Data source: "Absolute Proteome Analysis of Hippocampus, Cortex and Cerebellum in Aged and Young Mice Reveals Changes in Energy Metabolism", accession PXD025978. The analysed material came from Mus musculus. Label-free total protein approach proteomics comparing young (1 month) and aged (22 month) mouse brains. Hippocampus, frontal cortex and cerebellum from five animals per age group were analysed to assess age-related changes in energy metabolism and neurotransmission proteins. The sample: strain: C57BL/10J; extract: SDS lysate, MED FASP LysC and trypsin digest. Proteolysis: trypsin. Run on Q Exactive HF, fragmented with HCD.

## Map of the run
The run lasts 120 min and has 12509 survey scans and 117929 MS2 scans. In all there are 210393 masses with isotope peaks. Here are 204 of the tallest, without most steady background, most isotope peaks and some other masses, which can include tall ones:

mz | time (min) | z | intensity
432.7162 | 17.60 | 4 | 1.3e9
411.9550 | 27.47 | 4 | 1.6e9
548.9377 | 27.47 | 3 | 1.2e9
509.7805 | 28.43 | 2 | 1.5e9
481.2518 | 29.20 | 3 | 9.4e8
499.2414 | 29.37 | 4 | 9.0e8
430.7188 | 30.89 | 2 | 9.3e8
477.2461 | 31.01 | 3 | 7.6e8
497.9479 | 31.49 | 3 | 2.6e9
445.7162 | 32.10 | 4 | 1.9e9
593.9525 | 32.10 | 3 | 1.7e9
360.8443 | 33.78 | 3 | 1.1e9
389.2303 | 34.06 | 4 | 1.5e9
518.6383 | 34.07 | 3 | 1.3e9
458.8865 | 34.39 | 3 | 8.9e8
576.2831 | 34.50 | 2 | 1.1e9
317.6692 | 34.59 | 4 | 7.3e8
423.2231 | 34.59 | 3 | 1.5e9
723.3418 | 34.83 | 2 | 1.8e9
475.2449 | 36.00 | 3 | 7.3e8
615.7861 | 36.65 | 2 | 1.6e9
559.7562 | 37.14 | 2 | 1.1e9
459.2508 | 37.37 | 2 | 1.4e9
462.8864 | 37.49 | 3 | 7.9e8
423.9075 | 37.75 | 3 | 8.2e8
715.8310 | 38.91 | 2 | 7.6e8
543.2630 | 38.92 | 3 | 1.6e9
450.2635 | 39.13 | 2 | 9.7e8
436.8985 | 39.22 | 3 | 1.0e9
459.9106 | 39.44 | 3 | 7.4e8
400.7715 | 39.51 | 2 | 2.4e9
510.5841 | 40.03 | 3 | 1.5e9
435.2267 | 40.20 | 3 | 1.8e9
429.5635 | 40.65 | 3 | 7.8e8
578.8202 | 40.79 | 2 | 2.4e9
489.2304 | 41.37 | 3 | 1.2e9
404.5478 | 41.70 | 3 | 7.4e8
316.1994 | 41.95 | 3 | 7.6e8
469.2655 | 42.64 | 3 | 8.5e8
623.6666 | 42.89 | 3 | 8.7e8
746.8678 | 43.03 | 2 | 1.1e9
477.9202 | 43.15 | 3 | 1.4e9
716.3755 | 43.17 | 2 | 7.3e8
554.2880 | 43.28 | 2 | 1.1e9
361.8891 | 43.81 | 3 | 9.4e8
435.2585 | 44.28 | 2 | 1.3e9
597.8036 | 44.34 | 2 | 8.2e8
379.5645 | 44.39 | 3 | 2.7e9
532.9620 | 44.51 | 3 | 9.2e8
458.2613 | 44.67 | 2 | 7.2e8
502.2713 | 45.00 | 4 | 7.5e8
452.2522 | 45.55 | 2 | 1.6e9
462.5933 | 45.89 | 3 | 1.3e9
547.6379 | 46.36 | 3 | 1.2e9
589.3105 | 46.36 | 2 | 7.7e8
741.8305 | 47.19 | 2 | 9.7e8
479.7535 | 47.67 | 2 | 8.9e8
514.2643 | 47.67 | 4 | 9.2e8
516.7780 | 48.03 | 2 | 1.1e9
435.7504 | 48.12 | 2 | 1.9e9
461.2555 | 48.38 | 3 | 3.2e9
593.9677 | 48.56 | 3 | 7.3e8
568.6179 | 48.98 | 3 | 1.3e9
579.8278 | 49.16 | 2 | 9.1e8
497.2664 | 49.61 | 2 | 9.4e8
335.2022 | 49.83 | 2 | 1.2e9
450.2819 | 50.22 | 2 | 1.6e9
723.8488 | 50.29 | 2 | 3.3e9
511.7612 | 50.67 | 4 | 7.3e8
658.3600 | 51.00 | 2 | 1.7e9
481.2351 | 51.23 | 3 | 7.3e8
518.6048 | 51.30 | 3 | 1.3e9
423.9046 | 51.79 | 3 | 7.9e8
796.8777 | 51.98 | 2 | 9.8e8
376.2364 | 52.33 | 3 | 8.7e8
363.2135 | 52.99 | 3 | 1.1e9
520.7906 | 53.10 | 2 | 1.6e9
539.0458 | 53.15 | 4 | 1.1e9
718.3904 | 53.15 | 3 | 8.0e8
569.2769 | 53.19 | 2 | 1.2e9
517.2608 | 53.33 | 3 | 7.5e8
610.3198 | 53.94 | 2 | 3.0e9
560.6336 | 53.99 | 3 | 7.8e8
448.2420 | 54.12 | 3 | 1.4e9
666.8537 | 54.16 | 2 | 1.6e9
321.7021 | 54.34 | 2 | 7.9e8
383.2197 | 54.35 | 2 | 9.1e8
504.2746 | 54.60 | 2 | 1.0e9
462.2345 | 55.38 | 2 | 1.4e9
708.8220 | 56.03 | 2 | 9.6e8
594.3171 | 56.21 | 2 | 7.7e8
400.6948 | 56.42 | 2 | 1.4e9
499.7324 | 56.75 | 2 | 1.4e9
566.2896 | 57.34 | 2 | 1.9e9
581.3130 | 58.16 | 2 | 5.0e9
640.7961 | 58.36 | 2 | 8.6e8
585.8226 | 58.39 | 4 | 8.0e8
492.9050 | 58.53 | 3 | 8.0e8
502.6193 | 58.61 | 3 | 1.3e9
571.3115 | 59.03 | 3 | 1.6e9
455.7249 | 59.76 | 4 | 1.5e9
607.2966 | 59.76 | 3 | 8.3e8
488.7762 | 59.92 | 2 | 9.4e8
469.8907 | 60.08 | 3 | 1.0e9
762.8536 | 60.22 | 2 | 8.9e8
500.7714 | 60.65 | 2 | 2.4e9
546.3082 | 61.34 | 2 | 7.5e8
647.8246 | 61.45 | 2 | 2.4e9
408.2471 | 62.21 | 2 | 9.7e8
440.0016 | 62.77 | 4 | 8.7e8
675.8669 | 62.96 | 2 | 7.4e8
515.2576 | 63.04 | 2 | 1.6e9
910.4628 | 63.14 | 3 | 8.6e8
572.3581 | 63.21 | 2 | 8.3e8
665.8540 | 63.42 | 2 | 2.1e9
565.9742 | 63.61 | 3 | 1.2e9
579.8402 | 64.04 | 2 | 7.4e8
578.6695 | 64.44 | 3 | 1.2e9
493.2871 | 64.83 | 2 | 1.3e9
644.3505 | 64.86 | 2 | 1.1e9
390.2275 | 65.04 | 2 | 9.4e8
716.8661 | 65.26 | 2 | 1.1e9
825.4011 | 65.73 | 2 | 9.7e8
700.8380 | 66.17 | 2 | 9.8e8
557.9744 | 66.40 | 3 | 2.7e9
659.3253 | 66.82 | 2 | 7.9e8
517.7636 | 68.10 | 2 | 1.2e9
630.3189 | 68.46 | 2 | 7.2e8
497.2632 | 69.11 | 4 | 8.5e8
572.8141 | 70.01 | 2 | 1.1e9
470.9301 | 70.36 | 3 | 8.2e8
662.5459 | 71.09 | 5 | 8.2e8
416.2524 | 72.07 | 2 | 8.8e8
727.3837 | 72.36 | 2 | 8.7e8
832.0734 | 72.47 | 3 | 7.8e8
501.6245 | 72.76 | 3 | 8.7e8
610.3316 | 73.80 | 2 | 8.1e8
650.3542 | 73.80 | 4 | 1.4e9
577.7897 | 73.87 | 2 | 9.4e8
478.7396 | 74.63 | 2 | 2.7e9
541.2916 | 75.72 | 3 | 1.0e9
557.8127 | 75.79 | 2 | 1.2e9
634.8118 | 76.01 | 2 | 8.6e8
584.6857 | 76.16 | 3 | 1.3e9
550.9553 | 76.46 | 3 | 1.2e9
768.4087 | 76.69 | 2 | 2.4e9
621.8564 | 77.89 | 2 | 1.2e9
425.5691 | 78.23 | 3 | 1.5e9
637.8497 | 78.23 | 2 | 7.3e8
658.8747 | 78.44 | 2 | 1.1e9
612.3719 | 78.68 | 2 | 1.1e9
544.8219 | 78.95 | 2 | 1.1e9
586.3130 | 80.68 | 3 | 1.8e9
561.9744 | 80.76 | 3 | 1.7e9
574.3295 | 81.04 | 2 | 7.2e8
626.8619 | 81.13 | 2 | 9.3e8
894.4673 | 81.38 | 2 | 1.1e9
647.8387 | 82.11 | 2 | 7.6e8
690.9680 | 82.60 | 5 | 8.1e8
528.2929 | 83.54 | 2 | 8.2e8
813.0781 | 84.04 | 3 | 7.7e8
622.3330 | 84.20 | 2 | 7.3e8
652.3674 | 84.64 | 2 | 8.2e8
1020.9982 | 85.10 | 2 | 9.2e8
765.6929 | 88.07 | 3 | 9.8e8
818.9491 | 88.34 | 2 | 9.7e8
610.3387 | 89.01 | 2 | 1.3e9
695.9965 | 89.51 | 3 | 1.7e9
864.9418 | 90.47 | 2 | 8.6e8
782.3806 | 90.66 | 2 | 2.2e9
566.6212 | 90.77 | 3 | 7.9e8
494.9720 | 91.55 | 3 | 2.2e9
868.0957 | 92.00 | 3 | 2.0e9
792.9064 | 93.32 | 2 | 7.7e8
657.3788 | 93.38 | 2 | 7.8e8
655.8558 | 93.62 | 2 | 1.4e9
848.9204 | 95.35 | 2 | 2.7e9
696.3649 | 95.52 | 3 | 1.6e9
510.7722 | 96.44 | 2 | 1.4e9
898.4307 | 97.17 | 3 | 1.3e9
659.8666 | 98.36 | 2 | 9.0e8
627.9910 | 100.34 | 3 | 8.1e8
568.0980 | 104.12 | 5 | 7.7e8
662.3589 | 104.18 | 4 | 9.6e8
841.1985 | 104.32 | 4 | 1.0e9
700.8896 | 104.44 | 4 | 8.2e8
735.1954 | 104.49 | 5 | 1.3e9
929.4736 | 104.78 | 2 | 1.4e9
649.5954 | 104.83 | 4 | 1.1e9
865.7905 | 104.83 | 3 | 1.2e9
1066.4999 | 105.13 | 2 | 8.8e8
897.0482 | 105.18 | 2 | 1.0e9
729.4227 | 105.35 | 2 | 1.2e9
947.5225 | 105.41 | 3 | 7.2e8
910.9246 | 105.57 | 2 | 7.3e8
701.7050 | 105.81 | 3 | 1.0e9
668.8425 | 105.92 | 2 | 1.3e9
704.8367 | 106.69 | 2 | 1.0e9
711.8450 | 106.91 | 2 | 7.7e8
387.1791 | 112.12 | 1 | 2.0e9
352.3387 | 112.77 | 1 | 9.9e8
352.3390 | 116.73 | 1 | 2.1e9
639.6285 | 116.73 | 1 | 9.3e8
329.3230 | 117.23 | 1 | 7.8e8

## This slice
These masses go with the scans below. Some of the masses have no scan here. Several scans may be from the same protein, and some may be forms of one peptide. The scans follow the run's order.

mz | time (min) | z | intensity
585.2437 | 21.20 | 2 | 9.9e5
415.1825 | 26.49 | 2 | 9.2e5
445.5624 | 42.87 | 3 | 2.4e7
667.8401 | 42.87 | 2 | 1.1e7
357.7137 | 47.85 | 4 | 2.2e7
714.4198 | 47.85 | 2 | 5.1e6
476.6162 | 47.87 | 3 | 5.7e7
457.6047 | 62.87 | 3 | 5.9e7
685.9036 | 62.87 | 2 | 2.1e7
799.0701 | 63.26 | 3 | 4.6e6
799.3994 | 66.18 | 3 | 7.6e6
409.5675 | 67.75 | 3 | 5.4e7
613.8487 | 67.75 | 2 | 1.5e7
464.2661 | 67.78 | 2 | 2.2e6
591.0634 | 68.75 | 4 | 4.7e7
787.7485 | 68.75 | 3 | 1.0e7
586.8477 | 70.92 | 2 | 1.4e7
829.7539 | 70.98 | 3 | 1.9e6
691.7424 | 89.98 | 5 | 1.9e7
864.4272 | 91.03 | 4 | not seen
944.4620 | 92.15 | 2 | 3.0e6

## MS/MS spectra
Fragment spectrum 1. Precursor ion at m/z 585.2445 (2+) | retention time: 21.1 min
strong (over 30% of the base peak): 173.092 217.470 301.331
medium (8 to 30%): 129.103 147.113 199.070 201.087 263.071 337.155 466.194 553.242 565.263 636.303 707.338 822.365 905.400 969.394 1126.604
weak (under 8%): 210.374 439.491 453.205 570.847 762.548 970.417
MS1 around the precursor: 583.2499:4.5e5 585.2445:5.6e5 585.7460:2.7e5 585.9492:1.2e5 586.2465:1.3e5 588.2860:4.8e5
Proposed sequence: AEM(+15.99)DAAVESCK (confidence 0.99)
Assigned peaks:
y1-H2O	129.103
y1	147.113
a2	173.092
b2	201.087
internal-M(+15.99)D	263.071
y3	337.155
y4	466.194
precursor-CH4SO++	553.242
y5	565.263
y6	636.303
y7	707.338
y8	822.365
y9-CH4SO	905.400
y9	969.394

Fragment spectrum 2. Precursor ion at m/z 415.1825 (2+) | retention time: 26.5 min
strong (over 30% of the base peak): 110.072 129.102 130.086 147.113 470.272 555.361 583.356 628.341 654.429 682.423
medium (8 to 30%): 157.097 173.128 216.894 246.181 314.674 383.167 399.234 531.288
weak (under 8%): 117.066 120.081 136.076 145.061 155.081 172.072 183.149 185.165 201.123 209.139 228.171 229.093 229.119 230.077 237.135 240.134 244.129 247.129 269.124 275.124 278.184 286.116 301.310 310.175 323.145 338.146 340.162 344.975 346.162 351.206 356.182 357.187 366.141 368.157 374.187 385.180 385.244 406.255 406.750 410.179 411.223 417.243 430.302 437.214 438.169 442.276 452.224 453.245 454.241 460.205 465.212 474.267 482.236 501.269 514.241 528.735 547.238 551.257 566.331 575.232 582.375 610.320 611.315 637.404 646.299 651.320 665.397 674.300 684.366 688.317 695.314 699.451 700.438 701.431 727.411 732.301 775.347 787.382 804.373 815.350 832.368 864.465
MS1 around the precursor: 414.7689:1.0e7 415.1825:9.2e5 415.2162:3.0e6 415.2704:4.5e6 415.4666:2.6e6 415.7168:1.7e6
Proposed sequence: PSMTCYK (confidence 0.95)
Assigned peaks:
y1-H2O	129.102
y1-NH3	130.086
imm Y	136.076
y1	147.113
a2	157.097
y2	310.175
y5++	323.145
y4	514.241
y6	732.301

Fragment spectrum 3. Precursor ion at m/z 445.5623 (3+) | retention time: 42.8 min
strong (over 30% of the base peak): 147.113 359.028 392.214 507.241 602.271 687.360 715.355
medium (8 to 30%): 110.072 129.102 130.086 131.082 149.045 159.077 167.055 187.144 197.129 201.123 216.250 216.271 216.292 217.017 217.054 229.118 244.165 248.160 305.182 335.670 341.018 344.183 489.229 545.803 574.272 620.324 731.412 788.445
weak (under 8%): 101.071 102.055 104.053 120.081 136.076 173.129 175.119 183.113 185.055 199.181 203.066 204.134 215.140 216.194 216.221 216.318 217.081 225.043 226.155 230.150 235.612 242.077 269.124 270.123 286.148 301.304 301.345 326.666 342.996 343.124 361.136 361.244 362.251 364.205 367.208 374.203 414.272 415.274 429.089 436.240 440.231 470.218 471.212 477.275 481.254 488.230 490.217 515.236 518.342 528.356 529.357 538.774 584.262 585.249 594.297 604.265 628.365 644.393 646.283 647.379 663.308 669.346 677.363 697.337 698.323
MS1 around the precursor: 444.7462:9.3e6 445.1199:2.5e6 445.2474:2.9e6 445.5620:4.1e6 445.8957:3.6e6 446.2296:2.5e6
Proposed sequence: ERVCNLIDSGTK (confidence 0.99)
Assigned peaks:
a1	102.055
y1-H2O	129.102
y1-NH3	130.086
internal-GT-CO	131.082
y1	147.113
internal-GT	159.077
internal-DS-H2O	185.055
internal-ID-CO	201.123
internal-DS	203.066
internal-ID	229.118
y2-H2O	230.150
b4-H2O++	235.612
y2	248.160
b2-NH3	269.124
b2	286.148
y3	305.182
internal-DSGT	361.136
y7++	367.208
y4-H2O	374.203
y4	392.214
b4-H2O	470.218
b4	488.230
y5-H2O	489.229
y5-NH3	490.217
y5	507.241
a5	574.272
b5-H2O	584.262
b5-NH3	585.249
b5	602.271
y6	620.324
a6	687.360
b6-NH3	698.323
b6	715.355

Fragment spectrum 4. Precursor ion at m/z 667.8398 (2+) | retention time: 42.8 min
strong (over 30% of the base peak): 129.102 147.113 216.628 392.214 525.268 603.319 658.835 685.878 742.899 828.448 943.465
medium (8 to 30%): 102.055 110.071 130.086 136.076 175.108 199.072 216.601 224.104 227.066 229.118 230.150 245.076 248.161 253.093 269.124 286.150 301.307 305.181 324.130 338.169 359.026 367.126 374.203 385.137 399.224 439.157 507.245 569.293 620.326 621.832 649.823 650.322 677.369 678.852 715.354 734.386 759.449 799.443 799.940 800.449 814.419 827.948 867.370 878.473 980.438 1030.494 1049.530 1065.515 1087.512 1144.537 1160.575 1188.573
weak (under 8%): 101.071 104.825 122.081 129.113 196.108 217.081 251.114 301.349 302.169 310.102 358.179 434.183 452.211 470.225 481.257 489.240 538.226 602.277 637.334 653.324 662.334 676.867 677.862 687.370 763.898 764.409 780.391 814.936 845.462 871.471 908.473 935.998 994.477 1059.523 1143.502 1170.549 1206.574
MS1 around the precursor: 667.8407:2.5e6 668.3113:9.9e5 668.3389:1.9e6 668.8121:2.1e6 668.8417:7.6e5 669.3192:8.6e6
The same neutral mass as scan 3, at another charge and at about the same time. Recurring here: that scan's b5, b6, y1, y2, y3, y4, y5 and y6.
Proposed sequence: ERVCNLIDSGTK (confidence 0.99)
Assigned peaks:
a1	102.055
y1-H2O	129.102
imm R	129.113
y1-NH3	130.086
y1	147.113
internal-ID	229.118
y2-H2O	230.150
y2	248.161
b2-NH3	269.124
b2	286.150
y3	305.181
b6++	358.179
y4-H2O	374.203
y4	392.214
b4-H2O	470.225
y5-H2O	489.240
y5	507.245
y10++	525.268
b5	602.277
y11++	603.319
y6	620.326
precursor-H2O++	658.835
b6	715.354
a7	800.449
b7	828.448
b8	943.465
b9	1030.494
y10	1049.530
a10	1059.523
b10	1087.512
a11	1160.575
b11-H2O	1170.549
b11	1188.573

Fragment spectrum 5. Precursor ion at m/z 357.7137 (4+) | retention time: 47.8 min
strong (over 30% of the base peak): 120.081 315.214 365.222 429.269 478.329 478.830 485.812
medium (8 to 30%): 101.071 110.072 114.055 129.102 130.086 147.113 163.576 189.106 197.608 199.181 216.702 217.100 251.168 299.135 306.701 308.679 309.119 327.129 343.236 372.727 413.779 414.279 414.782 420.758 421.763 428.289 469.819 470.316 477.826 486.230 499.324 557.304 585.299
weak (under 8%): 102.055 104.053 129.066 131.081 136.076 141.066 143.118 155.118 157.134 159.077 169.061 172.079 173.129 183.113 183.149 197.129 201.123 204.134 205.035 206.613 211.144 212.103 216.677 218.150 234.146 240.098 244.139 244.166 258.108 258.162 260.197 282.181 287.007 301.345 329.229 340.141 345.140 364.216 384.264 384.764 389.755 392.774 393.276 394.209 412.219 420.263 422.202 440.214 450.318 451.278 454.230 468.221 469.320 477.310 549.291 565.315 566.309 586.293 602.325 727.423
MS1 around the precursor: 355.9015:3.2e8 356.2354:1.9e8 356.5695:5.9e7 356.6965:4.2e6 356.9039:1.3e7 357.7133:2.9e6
Proposed sequence: EGASILLDGRRIK (confidence 0.99)
Assigned peaks:
a1	102.055
y1-H2O	129.102
y1-NH3	130.086
y1	147.113
a2	159.077
b2-H2O	169.061
b3-H2O	240.098
b3	258.108
y2	260.197
y5-NH3++	306.701
y5++	315.214
b4-H2O	327.129
b4	345.140
y6-NH3++	364.216
y6++	372.727
y7-H2O++	420.263
y7-NH3++	420.758
y7++	429.269
b5-H2O	440.214
y8++	485.812
y6-NH3	727.423

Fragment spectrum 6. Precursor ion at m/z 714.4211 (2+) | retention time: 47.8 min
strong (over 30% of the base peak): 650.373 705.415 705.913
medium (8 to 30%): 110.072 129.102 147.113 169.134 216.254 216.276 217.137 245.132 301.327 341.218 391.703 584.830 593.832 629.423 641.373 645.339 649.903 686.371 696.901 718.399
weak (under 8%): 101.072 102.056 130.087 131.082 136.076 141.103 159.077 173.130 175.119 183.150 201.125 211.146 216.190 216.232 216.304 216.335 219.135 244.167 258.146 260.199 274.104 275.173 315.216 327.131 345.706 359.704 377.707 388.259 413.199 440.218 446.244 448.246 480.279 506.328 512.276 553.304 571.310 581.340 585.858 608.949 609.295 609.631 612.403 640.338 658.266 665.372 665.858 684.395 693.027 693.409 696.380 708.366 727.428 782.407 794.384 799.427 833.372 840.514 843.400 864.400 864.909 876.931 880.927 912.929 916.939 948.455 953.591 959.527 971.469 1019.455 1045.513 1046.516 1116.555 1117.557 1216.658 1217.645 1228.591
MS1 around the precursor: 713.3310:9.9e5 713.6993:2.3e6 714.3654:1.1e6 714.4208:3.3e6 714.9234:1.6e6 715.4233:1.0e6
Proposed sequence: EGASILLDGRRIK (confidence 0.99)
Assigned peaks:
a1	102.056
y1-H2O	129.102
y1-NH3	130.087
y1	147.113
a2	159.077
y2	260.199
b4-H2O	327.131
b5-H2O	440.218
b6-H2O	553.304
b6	571.310
b11++	584.830
y5-NH3	612.403
y5	629.423
b12++	641.373
y12++	649.903
b7	684.395
precursor-H2O++	705.415
precursor-NH3++	705.913
y6-NH3	727.428
b8	799.427
y7-NH3	840.514
y8-NH3	953.591

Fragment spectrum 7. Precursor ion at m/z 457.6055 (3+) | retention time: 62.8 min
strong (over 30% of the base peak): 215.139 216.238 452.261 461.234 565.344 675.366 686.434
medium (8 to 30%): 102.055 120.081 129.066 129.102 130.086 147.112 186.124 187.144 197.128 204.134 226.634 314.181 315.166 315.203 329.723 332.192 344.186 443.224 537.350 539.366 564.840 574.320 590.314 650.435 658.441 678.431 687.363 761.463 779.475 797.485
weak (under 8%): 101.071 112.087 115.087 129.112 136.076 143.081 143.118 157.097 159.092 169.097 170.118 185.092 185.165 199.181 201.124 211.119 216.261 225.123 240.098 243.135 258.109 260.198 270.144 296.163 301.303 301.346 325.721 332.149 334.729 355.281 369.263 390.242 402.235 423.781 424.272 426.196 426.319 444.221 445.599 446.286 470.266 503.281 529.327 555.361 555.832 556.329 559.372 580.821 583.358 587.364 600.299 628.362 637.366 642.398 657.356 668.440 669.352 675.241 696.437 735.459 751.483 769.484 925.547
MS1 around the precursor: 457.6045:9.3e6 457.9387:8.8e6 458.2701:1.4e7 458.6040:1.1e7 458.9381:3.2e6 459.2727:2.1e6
Proposed sequence: EIARLITLEQGK (confidence 0.99)
Assigned peaks:
imm Q	101.071
a1	102.055
imm R-NH3	112.087
y1-H2O	129.102
imm R	129.112
y1-NH3	130.086
y1	147.112
y2-H2O	186.124
y2	204.134
a2	215.139
b2-H2O	225.123
b4-H2O++	226.634
internal-EQ-H2O	240.098
b2	243.135
internal-EQ	258.109
b3-H2O	296.163
y3-H2O	314.181
y3-NH3	315.166
y3	332.192
b7-H2O++	390.242
y4-H2O	443.224
b4-H2O	452.261
y4	461.234
b4	470.266
y9++	529.327
a5	555.361
y10-H2O++	555.832
y10-NH3++	556.329
y10++	564.840
b5-H2O	565.344
y5	574.320
b5	583.358
y6-H2O	657.356
a6	668.440
y6	675.366
b6-H2O	678.431
b6	696.437
b7-H2O	779.475
b7	797.485
Probably co-isolated: VIRIGFPSTSPAK, 3+, precursor 458.27. Ions: y3 315.203, b3 369.263, y4 402.235, y5 503.281, b5 539.366, y6 590.314, b6 686.434, y7 687.363

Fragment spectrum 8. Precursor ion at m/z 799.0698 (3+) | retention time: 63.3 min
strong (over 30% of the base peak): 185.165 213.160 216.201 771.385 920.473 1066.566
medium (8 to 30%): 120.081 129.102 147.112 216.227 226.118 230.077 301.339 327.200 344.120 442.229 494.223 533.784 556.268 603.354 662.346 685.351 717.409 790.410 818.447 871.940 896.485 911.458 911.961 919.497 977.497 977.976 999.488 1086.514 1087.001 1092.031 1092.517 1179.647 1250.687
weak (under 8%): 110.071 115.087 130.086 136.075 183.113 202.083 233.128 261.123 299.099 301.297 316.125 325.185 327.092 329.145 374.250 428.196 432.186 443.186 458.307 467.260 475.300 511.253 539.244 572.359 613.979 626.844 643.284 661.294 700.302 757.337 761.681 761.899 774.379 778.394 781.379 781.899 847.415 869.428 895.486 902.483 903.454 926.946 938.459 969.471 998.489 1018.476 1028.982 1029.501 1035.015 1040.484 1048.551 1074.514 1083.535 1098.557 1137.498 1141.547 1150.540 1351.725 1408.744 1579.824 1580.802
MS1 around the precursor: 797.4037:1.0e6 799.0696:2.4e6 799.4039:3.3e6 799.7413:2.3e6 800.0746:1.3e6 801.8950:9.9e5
Proposed sequence: IVNDNPYGNGTAIFTTNGATARK (confidence 0.99)
Assigned peaks:
imm F	120.081
y1-H2O	129.102
y1-NH3	130.086
imm Y	136.075
y1	147.112
a2	185.165
internal-ND-CO	202.083
b2	213.160
internal-ND	230.077
internal-PY-CO	233.128
internal-PY	261.123
b3	327.200
internal-VND	329.145
internal-NDN	344.120
y3	374.250
internal-NPYG	432.186
b4	442.229
internal-VNDN	443.186
y4	475.300
y10++	533.784
b5-NH3	539.244
b5	556.268
y6	603.354
y7	717.409
y15++	761.899
y16-NH3++	781.899
y16++	790.410
y8	818.447
y17++	871.940
y9-NH3	902.483
y18-H2O++	911.458
y18-NH3++	911.961
y9	919.497
y18++	920.473
y19++	977.497
y20++	1035.015
y10-H2O	1048.551
y10	1066.566
y21-NH3++	1083.535
y21++	1092.031
y22++	1141.547
y11	1179.647
y12	1250.687
y13	1351.725
y14	1408.744
y16	1579.824

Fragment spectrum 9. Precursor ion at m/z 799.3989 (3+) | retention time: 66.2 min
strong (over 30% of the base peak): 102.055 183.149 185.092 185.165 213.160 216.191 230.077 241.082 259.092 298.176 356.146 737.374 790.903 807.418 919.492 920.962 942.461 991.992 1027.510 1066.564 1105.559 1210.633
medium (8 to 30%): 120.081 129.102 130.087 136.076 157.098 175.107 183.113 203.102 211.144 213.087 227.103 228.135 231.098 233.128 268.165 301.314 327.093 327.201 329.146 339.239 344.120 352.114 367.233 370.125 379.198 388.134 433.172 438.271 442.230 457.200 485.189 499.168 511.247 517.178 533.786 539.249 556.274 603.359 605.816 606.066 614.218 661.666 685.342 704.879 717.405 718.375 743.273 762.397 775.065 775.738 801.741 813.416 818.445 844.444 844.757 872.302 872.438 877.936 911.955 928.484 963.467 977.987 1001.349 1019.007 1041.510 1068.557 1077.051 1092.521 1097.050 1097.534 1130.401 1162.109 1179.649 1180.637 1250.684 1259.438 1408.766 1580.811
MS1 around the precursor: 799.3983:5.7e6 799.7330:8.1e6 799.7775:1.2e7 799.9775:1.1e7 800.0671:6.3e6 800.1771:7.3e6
Compared with scan 8, the neutral mass is about 0.99 Da heavier. The peaks in common include that scan's y7, y8, y9, y10, y10++, y11, y12 and y14. Shifted by that mass, divided by the ion's charge: scan 8's y15++ to 762.397, y16 to 1580.811, y16++ to 790.903, y17++ to 872.438, y18++ to 920.962.
Proposed sequence: IVNDNPYGN(+0.98)GTAIFTTNGATARK (confidence 0.99)
Assigned peaks:
imm F	120.081
y1-H2O	129.102
y1-NH3	130.087
imm Y	136.076
a2	185.165
b2	213.160
internal-GN(+0.98)G	230.077
b3	327.201
internal-VND	329.146
internal-NDN	344.120
internal-PYGN(+0.98)	433.172
b4	442.230
y10++	533.786
b5-NH3	539.249
b5	556.274
y6	603.359
y14++	704.879
y7	717.405
y15++	762.397
y16++	790.903
y8	818.445
y17++	872.438
y18-H2O++	911.955
y9	919.492
y18++	920.962
y19++	977.987
y10	1066.564
y21++	1092.521
y11	1179.649
y12	1250.684
y14	1408.766
y16	1580.811

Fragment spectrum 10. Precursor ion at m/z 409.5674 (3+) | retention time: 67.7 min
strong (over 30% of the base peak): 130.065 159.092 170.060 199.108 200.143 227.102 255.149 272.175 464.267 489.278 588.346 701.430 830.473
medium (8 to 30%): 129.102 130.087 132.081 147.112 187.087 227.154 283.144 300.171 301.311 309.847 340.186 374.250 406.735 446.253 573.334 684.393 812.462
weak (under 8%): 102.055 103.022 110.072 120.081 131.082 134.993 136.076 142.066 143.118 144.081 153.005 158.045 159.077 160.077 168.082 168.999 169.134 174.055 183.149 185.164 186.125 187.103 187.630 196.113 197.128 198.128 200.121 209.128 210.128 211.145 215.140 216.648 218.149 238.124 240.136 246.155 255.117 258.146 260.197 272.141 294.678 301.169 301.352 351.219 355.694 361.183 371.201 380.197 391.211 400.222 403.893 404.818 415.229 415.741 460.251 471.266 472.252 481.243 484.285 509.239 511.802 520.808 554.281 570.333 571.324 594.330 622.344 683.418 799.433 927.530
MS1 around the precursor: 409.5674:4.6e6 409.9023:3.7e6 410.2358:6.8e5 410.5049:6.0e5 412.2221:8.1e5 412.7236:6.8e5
Proposed sequence: WLPELVDRAK (confidence 0.99)
Assigned peaks:
imm E	102.055
y1-H2O	129.102
y1-NH3	130.087
y1	147.112
imm W	159.092
internal-LP-CO	183.149
y3++	187.630
internal-PE-CO	199.108
internal-LP	211.145
y2	218.149
internal-PE	227.102
a2	272.175
y5++	294.678
b2	300.171
y8+++	309.847
internal-LPE	340.186
y6++	351.219
internal-VDR	371.201
y3	374.250
precursor-NH3+++	403.893
y7-H2O++	406.735
y7++	415.741
y8++	464.267
y4-H2O	471.266
y4-NH3	472.252
internal-LVDR	484.285
y4	489.278
y9-H2O++	511.802
y9++	520.808
internal-PELVD	554.281
y5-H2O	570.333
y5-NH3	571.324
y5	588.346
y6-H2O	683.418
y6	701.430
y7-H2O	812.462
y7	830.473
y8	927.530

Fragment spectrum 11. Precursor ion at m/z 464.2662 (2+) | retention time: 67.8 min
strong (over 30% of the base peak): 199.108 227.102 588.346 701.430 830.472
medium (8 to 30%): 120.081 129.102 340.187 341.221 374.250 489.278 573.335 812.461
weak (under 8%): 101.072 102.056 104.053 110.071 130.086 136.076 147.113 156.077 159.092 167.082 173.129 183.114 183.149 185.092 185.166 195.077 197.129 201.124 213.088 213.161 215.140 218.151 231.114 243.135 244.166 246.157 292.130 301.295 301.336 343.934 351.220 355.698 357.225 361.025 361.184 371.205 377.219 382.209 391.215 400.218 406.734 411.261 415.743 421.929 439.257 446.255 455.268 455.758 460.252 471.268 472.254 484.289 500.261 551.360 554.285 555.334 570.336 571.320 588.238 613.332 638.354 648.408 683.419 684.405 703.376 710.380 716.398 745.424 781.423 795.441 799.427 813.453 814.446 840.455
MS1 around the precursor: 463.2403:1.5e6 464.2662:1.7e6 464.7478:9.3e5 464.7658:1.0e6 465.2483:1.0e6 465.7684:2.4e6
Relative to scan 10, the neutral mass is about 299.16 Da lighter. The two peak together, so the shorter may have broken off the longer in the ion source. Recurring here: that scan's y2, y3, y4, y5, y6, y6++, y7 and y7++.
Proposed sequence: PELVDRAK (confidence 0.99)
Assigned peaks:
imm E	102.056
y1-H2O	129.102
y1-NH3	130.086
y1	147.113
internal-LV-CO	185.166
a2	199.108
y2-NH3	201.124
internal-LV	213.161
internal-EL-CO	215.140
y2	218.151
b2	227.102
internal-EL	243.135
b3	340.187
y6++	351.220
b6++	355.698
y3-NH3	357.225
internal-VDR	371.205
y3	374.250
b7-H2O++	382.209
b7++	391.215
y7-H2O++	406.734
a4	411.261
y7++	415.743
b4	439.257
precursor-H2O++	455.268
precursor-NH3++	455.758
y4-H2O	471.268
y4-NH3	472.254
internal-LVDR	484.289
y4	489.278
b5	554.285
y5-H2O	570.336
y5-NH3	571.320
y5	588.346
y6-H2O	683.419
y6-NH3	684.405
y6	701.430
b6	710.380
b7	781.423
y7-H2O	812.461
y7-NH3	813.453
y7	830.472

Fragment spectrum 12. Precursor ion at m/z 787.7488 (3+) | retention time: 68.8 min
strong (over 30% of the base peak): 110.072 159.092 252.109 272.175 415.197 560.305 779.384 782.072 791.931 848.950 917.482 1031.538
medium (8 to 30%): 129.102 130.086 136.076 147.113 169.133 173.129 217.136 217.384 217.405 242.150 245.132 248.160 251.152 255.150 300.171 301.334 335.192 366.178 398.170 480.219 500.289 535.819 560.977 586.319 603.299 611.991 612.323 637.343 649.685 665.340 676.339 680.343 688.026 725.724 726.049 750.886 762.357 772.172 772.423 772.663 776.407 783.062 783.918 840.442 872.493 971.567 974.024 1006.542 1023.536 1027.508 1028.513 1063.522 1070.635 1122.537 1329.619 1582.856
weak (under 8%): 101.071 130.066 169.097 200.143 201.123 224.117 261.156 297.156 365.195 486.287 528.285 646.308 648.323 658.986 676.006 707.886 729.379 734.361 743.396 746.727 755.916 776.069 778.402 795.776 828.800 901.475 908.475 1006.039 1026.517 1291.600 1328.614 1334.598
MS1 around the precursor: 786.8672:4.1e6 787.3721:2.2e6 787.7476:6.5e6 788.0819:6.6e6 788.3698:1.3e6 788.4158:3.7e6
Proposed sequence: WIDIHNPATNEVVGRVPQSTK (confidence 0.99)
Assigned peaks:
imm Q	101.071
imm H	110.072
y1-H2O	129.102
y1-NH3	130.086
y1	147.113
imm W	159.092
internal-PA	169.097
y2	248.160
internal-IH	251.152
internal-HN	252.109
a2	272.175
b2	300.171
y3	335.192
internal-IHN	365.195
internal-DIH	366.178
b3	415.197
internal-DIHN	480.219
y9++	486.287
a4	500.289
b4	528.285
y10++	535.819
y5	560.305
a5	637.343
b11++	646.308
y18+++	649.685
b5	665.340
y19+++	688.026
y13++	707.886
y20+++	725.724
b6-NH3	762.357
b6	779.384
precursor-NH3+++	782.072
y15++	791.931
y16-NH3++	840.442
y16++	848.950
y8	872.493
b16++	901.475
y17-H2O++	908.475
y17++	917.482
y9	971.567
y18++	974.024
y19++	1031.538
y10	1070.635
b11	1291.600
y15	1582.856

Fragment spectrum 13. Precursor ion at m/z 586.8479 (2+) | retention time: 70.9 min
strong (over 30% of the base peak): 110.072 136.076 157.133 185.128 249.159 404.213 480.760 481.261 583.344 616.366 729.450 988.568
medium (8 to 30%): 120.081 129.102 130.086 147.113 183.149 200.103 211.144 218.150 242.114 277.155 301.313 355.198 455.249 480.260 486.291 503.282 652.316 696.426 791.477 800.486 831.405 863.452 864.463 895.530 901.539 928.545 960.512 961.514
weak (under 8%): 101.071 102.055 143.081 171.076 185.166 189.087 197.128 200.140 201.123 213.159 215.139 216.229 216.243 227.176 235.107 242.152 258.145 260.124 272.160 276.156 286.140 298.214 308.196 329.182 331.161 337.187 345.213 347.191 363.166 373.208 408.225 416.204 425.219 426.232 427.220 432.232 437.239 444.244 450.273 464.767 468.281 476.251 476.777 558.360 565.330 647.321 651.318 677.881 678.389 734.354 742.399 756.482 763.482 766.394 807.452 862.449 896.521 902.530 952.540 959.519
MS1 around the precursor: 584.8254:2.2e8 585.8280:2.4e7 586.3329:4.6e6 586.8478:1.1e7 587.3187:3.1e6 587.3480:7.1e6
Proposed sequence: ALSTAILVGEAK (confidence 0.99)
Assigned peaks:
imm E	102.055
y1-H2O	129.102
y1-NH3	130.086
y1	147.113
a2	157.133
b2	185.128
y2-H2O	200.140
y2-NH3	201.123
y2	218.150
internal-STA-H2O	242.114
internal-STA	260.124
b3	272.160
internal-VGE	286.140
internal-AIL	298.214
y3-H2O	329.182
a4	345.213
y3	347.191
b4-H2O	355.198
b4	373.208
y4	404.213
b5-H2O	426.232
b5	444.244
y5	503.282
y6	616.366
y7	729.450
y8	800.486
y9	901.539
y10	988.568

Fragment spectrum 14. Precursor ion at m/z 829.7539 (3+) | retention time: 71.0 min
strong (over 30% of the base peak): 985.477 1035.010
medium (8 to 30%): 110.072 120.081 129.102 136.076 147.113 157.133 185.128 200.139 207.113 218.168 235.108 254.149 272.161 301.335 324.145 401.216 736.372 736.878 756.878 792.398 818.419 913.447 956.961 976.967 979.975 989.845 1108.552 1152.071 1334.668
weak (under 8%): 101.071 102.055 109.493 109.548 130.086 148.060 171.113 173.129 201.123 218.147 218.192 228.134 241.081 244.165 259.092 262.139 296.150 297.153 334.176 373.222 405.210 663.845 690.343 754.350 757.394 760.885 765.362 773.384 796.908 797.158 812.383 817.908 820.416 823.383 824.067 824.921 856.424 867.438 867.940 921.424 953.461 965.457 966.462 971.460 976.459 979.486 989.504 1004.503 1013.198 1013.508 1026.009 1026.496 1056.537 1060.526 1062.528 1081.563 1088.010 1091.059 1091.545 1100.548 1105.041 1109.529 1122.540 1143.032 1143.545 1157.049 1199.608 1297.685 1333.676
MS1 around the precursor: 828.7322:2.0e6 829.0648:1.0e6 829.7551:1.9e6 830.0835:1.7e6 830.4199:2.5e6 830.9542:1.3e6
Proposed sequence: AISFVGSNQAGEYIFERGSRNGK (confidence 0.99)
Assigned peaks:
imm Q	101.071
imm E	102.055
imm F	120.081
y1-H2O	129.102
y1-NH3	130.086
imm Y	136.076
y1	147.113
a2	157.133
internal-IS-CO	173.129
b2	185.128
internal-IS	201.123
internal-SF-CO	207.113
internal-SF	235.108
a3	244.165
b3-H2O	254.149
b3	272.161
internal-SFV	334.176
b4-H2O	401.216
y11++	663.845
y13++	756.878
y7-NH3	757.394
y14++	792.398
precursor-NH3+++	824.067
y15++	856.424
y16++	913.447
y17++	956.961
y18-H2O++	976.459
y18-NH3++	976.967
y18++	985.477
y19-H2O++	1026.009
y19-NH3++	1026.496
y19++	1035.010
y20++	1108.552
b12-H2O	1143.545
y21++	1152.071
y22-H2O++	1199.608

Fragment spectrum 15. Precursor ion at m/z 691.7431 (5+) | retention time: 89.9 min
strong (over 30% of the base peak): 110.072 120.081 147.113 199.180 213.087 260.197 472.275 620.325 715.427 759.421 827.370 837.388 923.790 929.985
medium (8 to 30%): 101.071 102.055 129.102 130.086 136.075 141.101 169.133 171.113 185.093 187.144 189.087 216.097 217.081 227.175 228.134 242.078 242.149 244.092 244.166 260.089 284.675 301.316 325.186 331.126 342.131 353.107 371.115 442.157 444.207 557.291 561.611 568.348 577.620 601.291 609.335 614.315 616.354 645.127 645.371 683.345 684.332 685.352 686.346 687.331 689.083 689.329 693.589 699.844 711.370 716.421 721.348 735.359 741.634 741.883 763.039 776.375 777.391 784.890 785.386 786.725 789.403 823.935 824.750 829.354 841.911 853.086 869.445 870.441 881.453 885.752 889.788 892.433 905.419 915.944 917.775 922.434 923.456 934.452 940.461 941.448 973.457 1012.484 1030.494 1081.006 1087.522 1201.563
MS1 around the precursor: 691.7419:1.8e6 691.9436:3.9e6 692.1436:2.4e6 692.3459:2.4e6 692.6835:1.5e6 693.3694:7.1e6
Proposed sequence: LLQDSGAPDGTLNIIHGQHDAVNFICDHPDIK picked at isotope +1 (confidence 0.85)
Assigned peaks:
imm Q	101.071
imm H	110.072
imm F	120.081
y1-H2O	129.102
y1-NH3	130.086
y1	147.113
a2	199.180
internal-SGA	216.097
b2	227.175
internal-DSG-H2O	242.078
internal-DSG	260.089
y2	260.197
internal-QDS	331.126
internal-LQDS	444.207
y4	472.275
b5	557.291
y10++	601.291
y5	609.335
b6	614.315
b7	685.352
y12++	686.346
y7	827.370
y23+++	853.086
y8-H2O	922.434
y25+++	923.790
y8	940.461
y17++	973.457
y9	1087.522
y10	1201.563

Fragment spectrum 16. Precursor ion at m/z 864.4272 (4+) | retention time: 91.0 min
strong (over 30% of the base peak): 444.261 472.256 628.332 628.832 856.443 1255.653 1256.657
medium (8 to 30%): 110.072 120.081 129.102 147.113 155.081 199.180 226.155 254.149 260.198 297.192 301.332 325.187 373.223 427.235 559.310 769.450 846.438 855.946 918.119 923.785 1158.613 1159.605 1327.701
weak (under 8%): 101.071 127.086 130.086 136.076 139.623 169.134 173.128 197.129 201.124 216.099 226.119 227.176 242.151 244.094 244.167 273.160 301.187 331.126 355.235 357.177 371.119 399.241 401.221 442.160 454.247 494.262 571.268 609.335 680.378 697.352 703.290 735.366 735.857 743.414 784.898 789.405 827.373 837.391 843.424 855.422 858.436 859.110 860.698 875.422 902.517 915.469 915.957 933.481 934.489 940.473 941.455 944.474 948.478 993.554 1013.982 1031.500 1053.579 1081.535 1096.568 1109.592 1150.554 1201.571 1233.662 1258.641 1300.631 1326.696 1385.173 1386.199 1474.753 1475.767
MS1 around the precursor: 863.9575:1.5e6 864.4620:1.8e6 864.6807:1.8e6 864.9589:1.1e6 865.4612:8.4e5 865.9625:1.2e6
Proposed sequence: LLQDSGAPDGTLNIIHGQHDAVNFICDHPDIK picked at isotope +1 (confidence 0.90)
Assigned peaks:
imm Q	101.071
imm H	110.072
imm F	120.081
y1-H2O	129.102
y1-NH3	130.086
y1	147.113
a2	199.180
b2	227.176
y2	260.198
b3	355.235
y5	609.335
y7	827.373
b17-NH3++	843.424
y25+++	923.785
y10	1201.571
y11	1300.631
y25++	1385.173

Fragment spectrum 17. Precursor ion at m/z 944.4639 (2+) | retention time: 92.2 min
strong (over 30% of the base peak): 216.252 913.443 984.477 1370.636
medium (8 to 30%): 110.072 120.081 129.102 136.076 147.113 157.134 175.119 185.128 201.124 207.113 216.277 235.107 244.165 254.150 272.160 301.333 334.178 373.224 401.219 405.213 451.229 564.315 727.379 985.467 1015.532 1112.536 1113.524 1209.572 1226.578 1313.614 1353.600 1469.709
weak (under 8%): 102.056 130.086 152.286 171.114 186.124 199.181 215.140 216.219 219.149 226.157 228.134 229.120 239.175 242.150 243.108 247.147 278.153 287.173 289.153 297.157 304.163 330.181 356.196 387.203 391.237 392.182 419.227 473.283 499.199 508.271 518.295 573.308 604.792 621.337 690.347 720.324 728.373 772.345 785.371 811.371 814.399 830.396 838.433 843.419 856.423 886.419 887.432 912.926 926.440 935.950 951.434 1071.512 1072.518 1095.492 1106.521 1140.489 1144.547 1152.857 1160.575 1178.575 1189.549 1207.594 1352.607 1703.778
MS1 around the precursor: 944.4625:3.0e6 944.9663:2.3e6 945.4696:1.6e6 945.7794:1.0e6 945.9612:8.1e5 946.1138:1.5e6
Proposed sequence: AISFVGSNQAGEYIFER (confidence 0.99)
Assigned peaks:
imm E	102.056
imm F	120.081
imm Y	136.076
a2	157.134
y1	175.119
b2	185.128
internal-IS	201.124
internal-SF-CO	207.113
internal-FV-CO	219.149
internal-SF	235.107
internal-NQ	243.108
a3	244.165
internal-FV	247.147
b3-H2O	254.150
b3	272.160
y2	304.163
internal-SFV	334.178
a4	391.237
b4-H2O	401.219
b4	419.227
y3	451.229
b5	518.295
y4	564.315
y10-H2O++	604.792
y5	727.379
y6	856.423
b9-NH3	887.432
y7	913.443
precursor-NH3++	935.950
y8	984.477
y9	1112.536
y10	1226.578
y11	1313.614
y12-H2O	1352.607
y12-NH3	1353.600
y12	1370.636
y13	1469.709

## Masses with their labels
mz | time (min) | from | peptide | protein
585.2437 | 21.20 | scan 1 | AEM(+15.99)DAAVESCK | Aldh6a1
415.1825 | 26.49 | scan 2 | PSMTCYK | Aldh6a1
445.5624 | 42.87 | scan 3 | ERVCNLIDSGTK | Aldh6a1
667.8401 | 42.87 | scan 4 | ERVCNLIDSGTK | Aldh6a1
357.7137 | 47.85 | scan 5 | EGASILLDGRRIK | Aldh6a1
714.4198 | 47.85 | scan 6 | EGASILLDGRRIK | Aldh6a1
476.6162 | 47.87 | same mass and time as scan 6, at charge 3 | EGASILLDGRRIK | Aldh6a1
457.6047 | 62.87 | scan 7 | EIARLITLEQGK | Aldh6a1
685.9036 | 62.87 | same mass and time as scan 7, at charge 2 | EIARLITLEQGK | Aldh6a1
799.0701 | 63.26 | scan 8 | IVNDNPYGNGTAIFTTNGATARK | Aldh6a1
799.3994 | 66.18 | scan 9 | IVNDNPYGN(+0.98)GTAIFTTNGATARK | Aldh6a1
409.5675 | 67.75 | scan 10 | WLPELVDRAK | Aldh6a1
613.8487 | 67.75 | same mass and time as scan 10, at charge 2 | WLPELVDRAK | Aldh6a1
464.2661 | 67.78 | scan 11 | PELVDRAK | Aldh6a1
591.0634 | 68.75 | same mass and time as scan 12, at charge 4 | WIDIHNPATNEVVGRVPQSTK | Aldh6a1
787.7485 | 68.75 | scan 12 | WIDIHNPATNEVVGRVPQSTK | Aldh6a1
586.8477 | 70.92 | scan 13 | ALSTAILVGEAK | Aldh6a1
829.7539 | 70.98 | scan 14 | AISFVGSNQAGEYIFERGSRNGK | Aldh6a1
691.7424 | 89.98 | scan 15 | LLQDSGAPDGTLNIIHGQHDAVNFICDHPDIK picked at isotope +1 | Aldh6a1
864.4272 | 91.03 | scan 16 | LLQDSGAPDGTLNIIHGQHDAVNFICDHPDIK picked at isotope +1 | Aldh6a1
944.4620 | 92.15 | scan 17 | AISFVGSNQAGEYIFER | Aldh6a1

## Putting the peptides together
- Scans 1, 2, 3, 4, 5, 6, 7, 8, 9, 10, 11, 12, 13, 14, 15, 16 and 17: 13 peptides of Methylmalonate-semialdehyde/malonate-semialdehyde dehydrogenase [acylating], mitochondrial (Aldh6a1, Q9EQ20). These scans cover residues 56-87, 118-129, 224-278, 319-330, 332-341, 365-389, 409-415 and 437-459 of its 535 residues.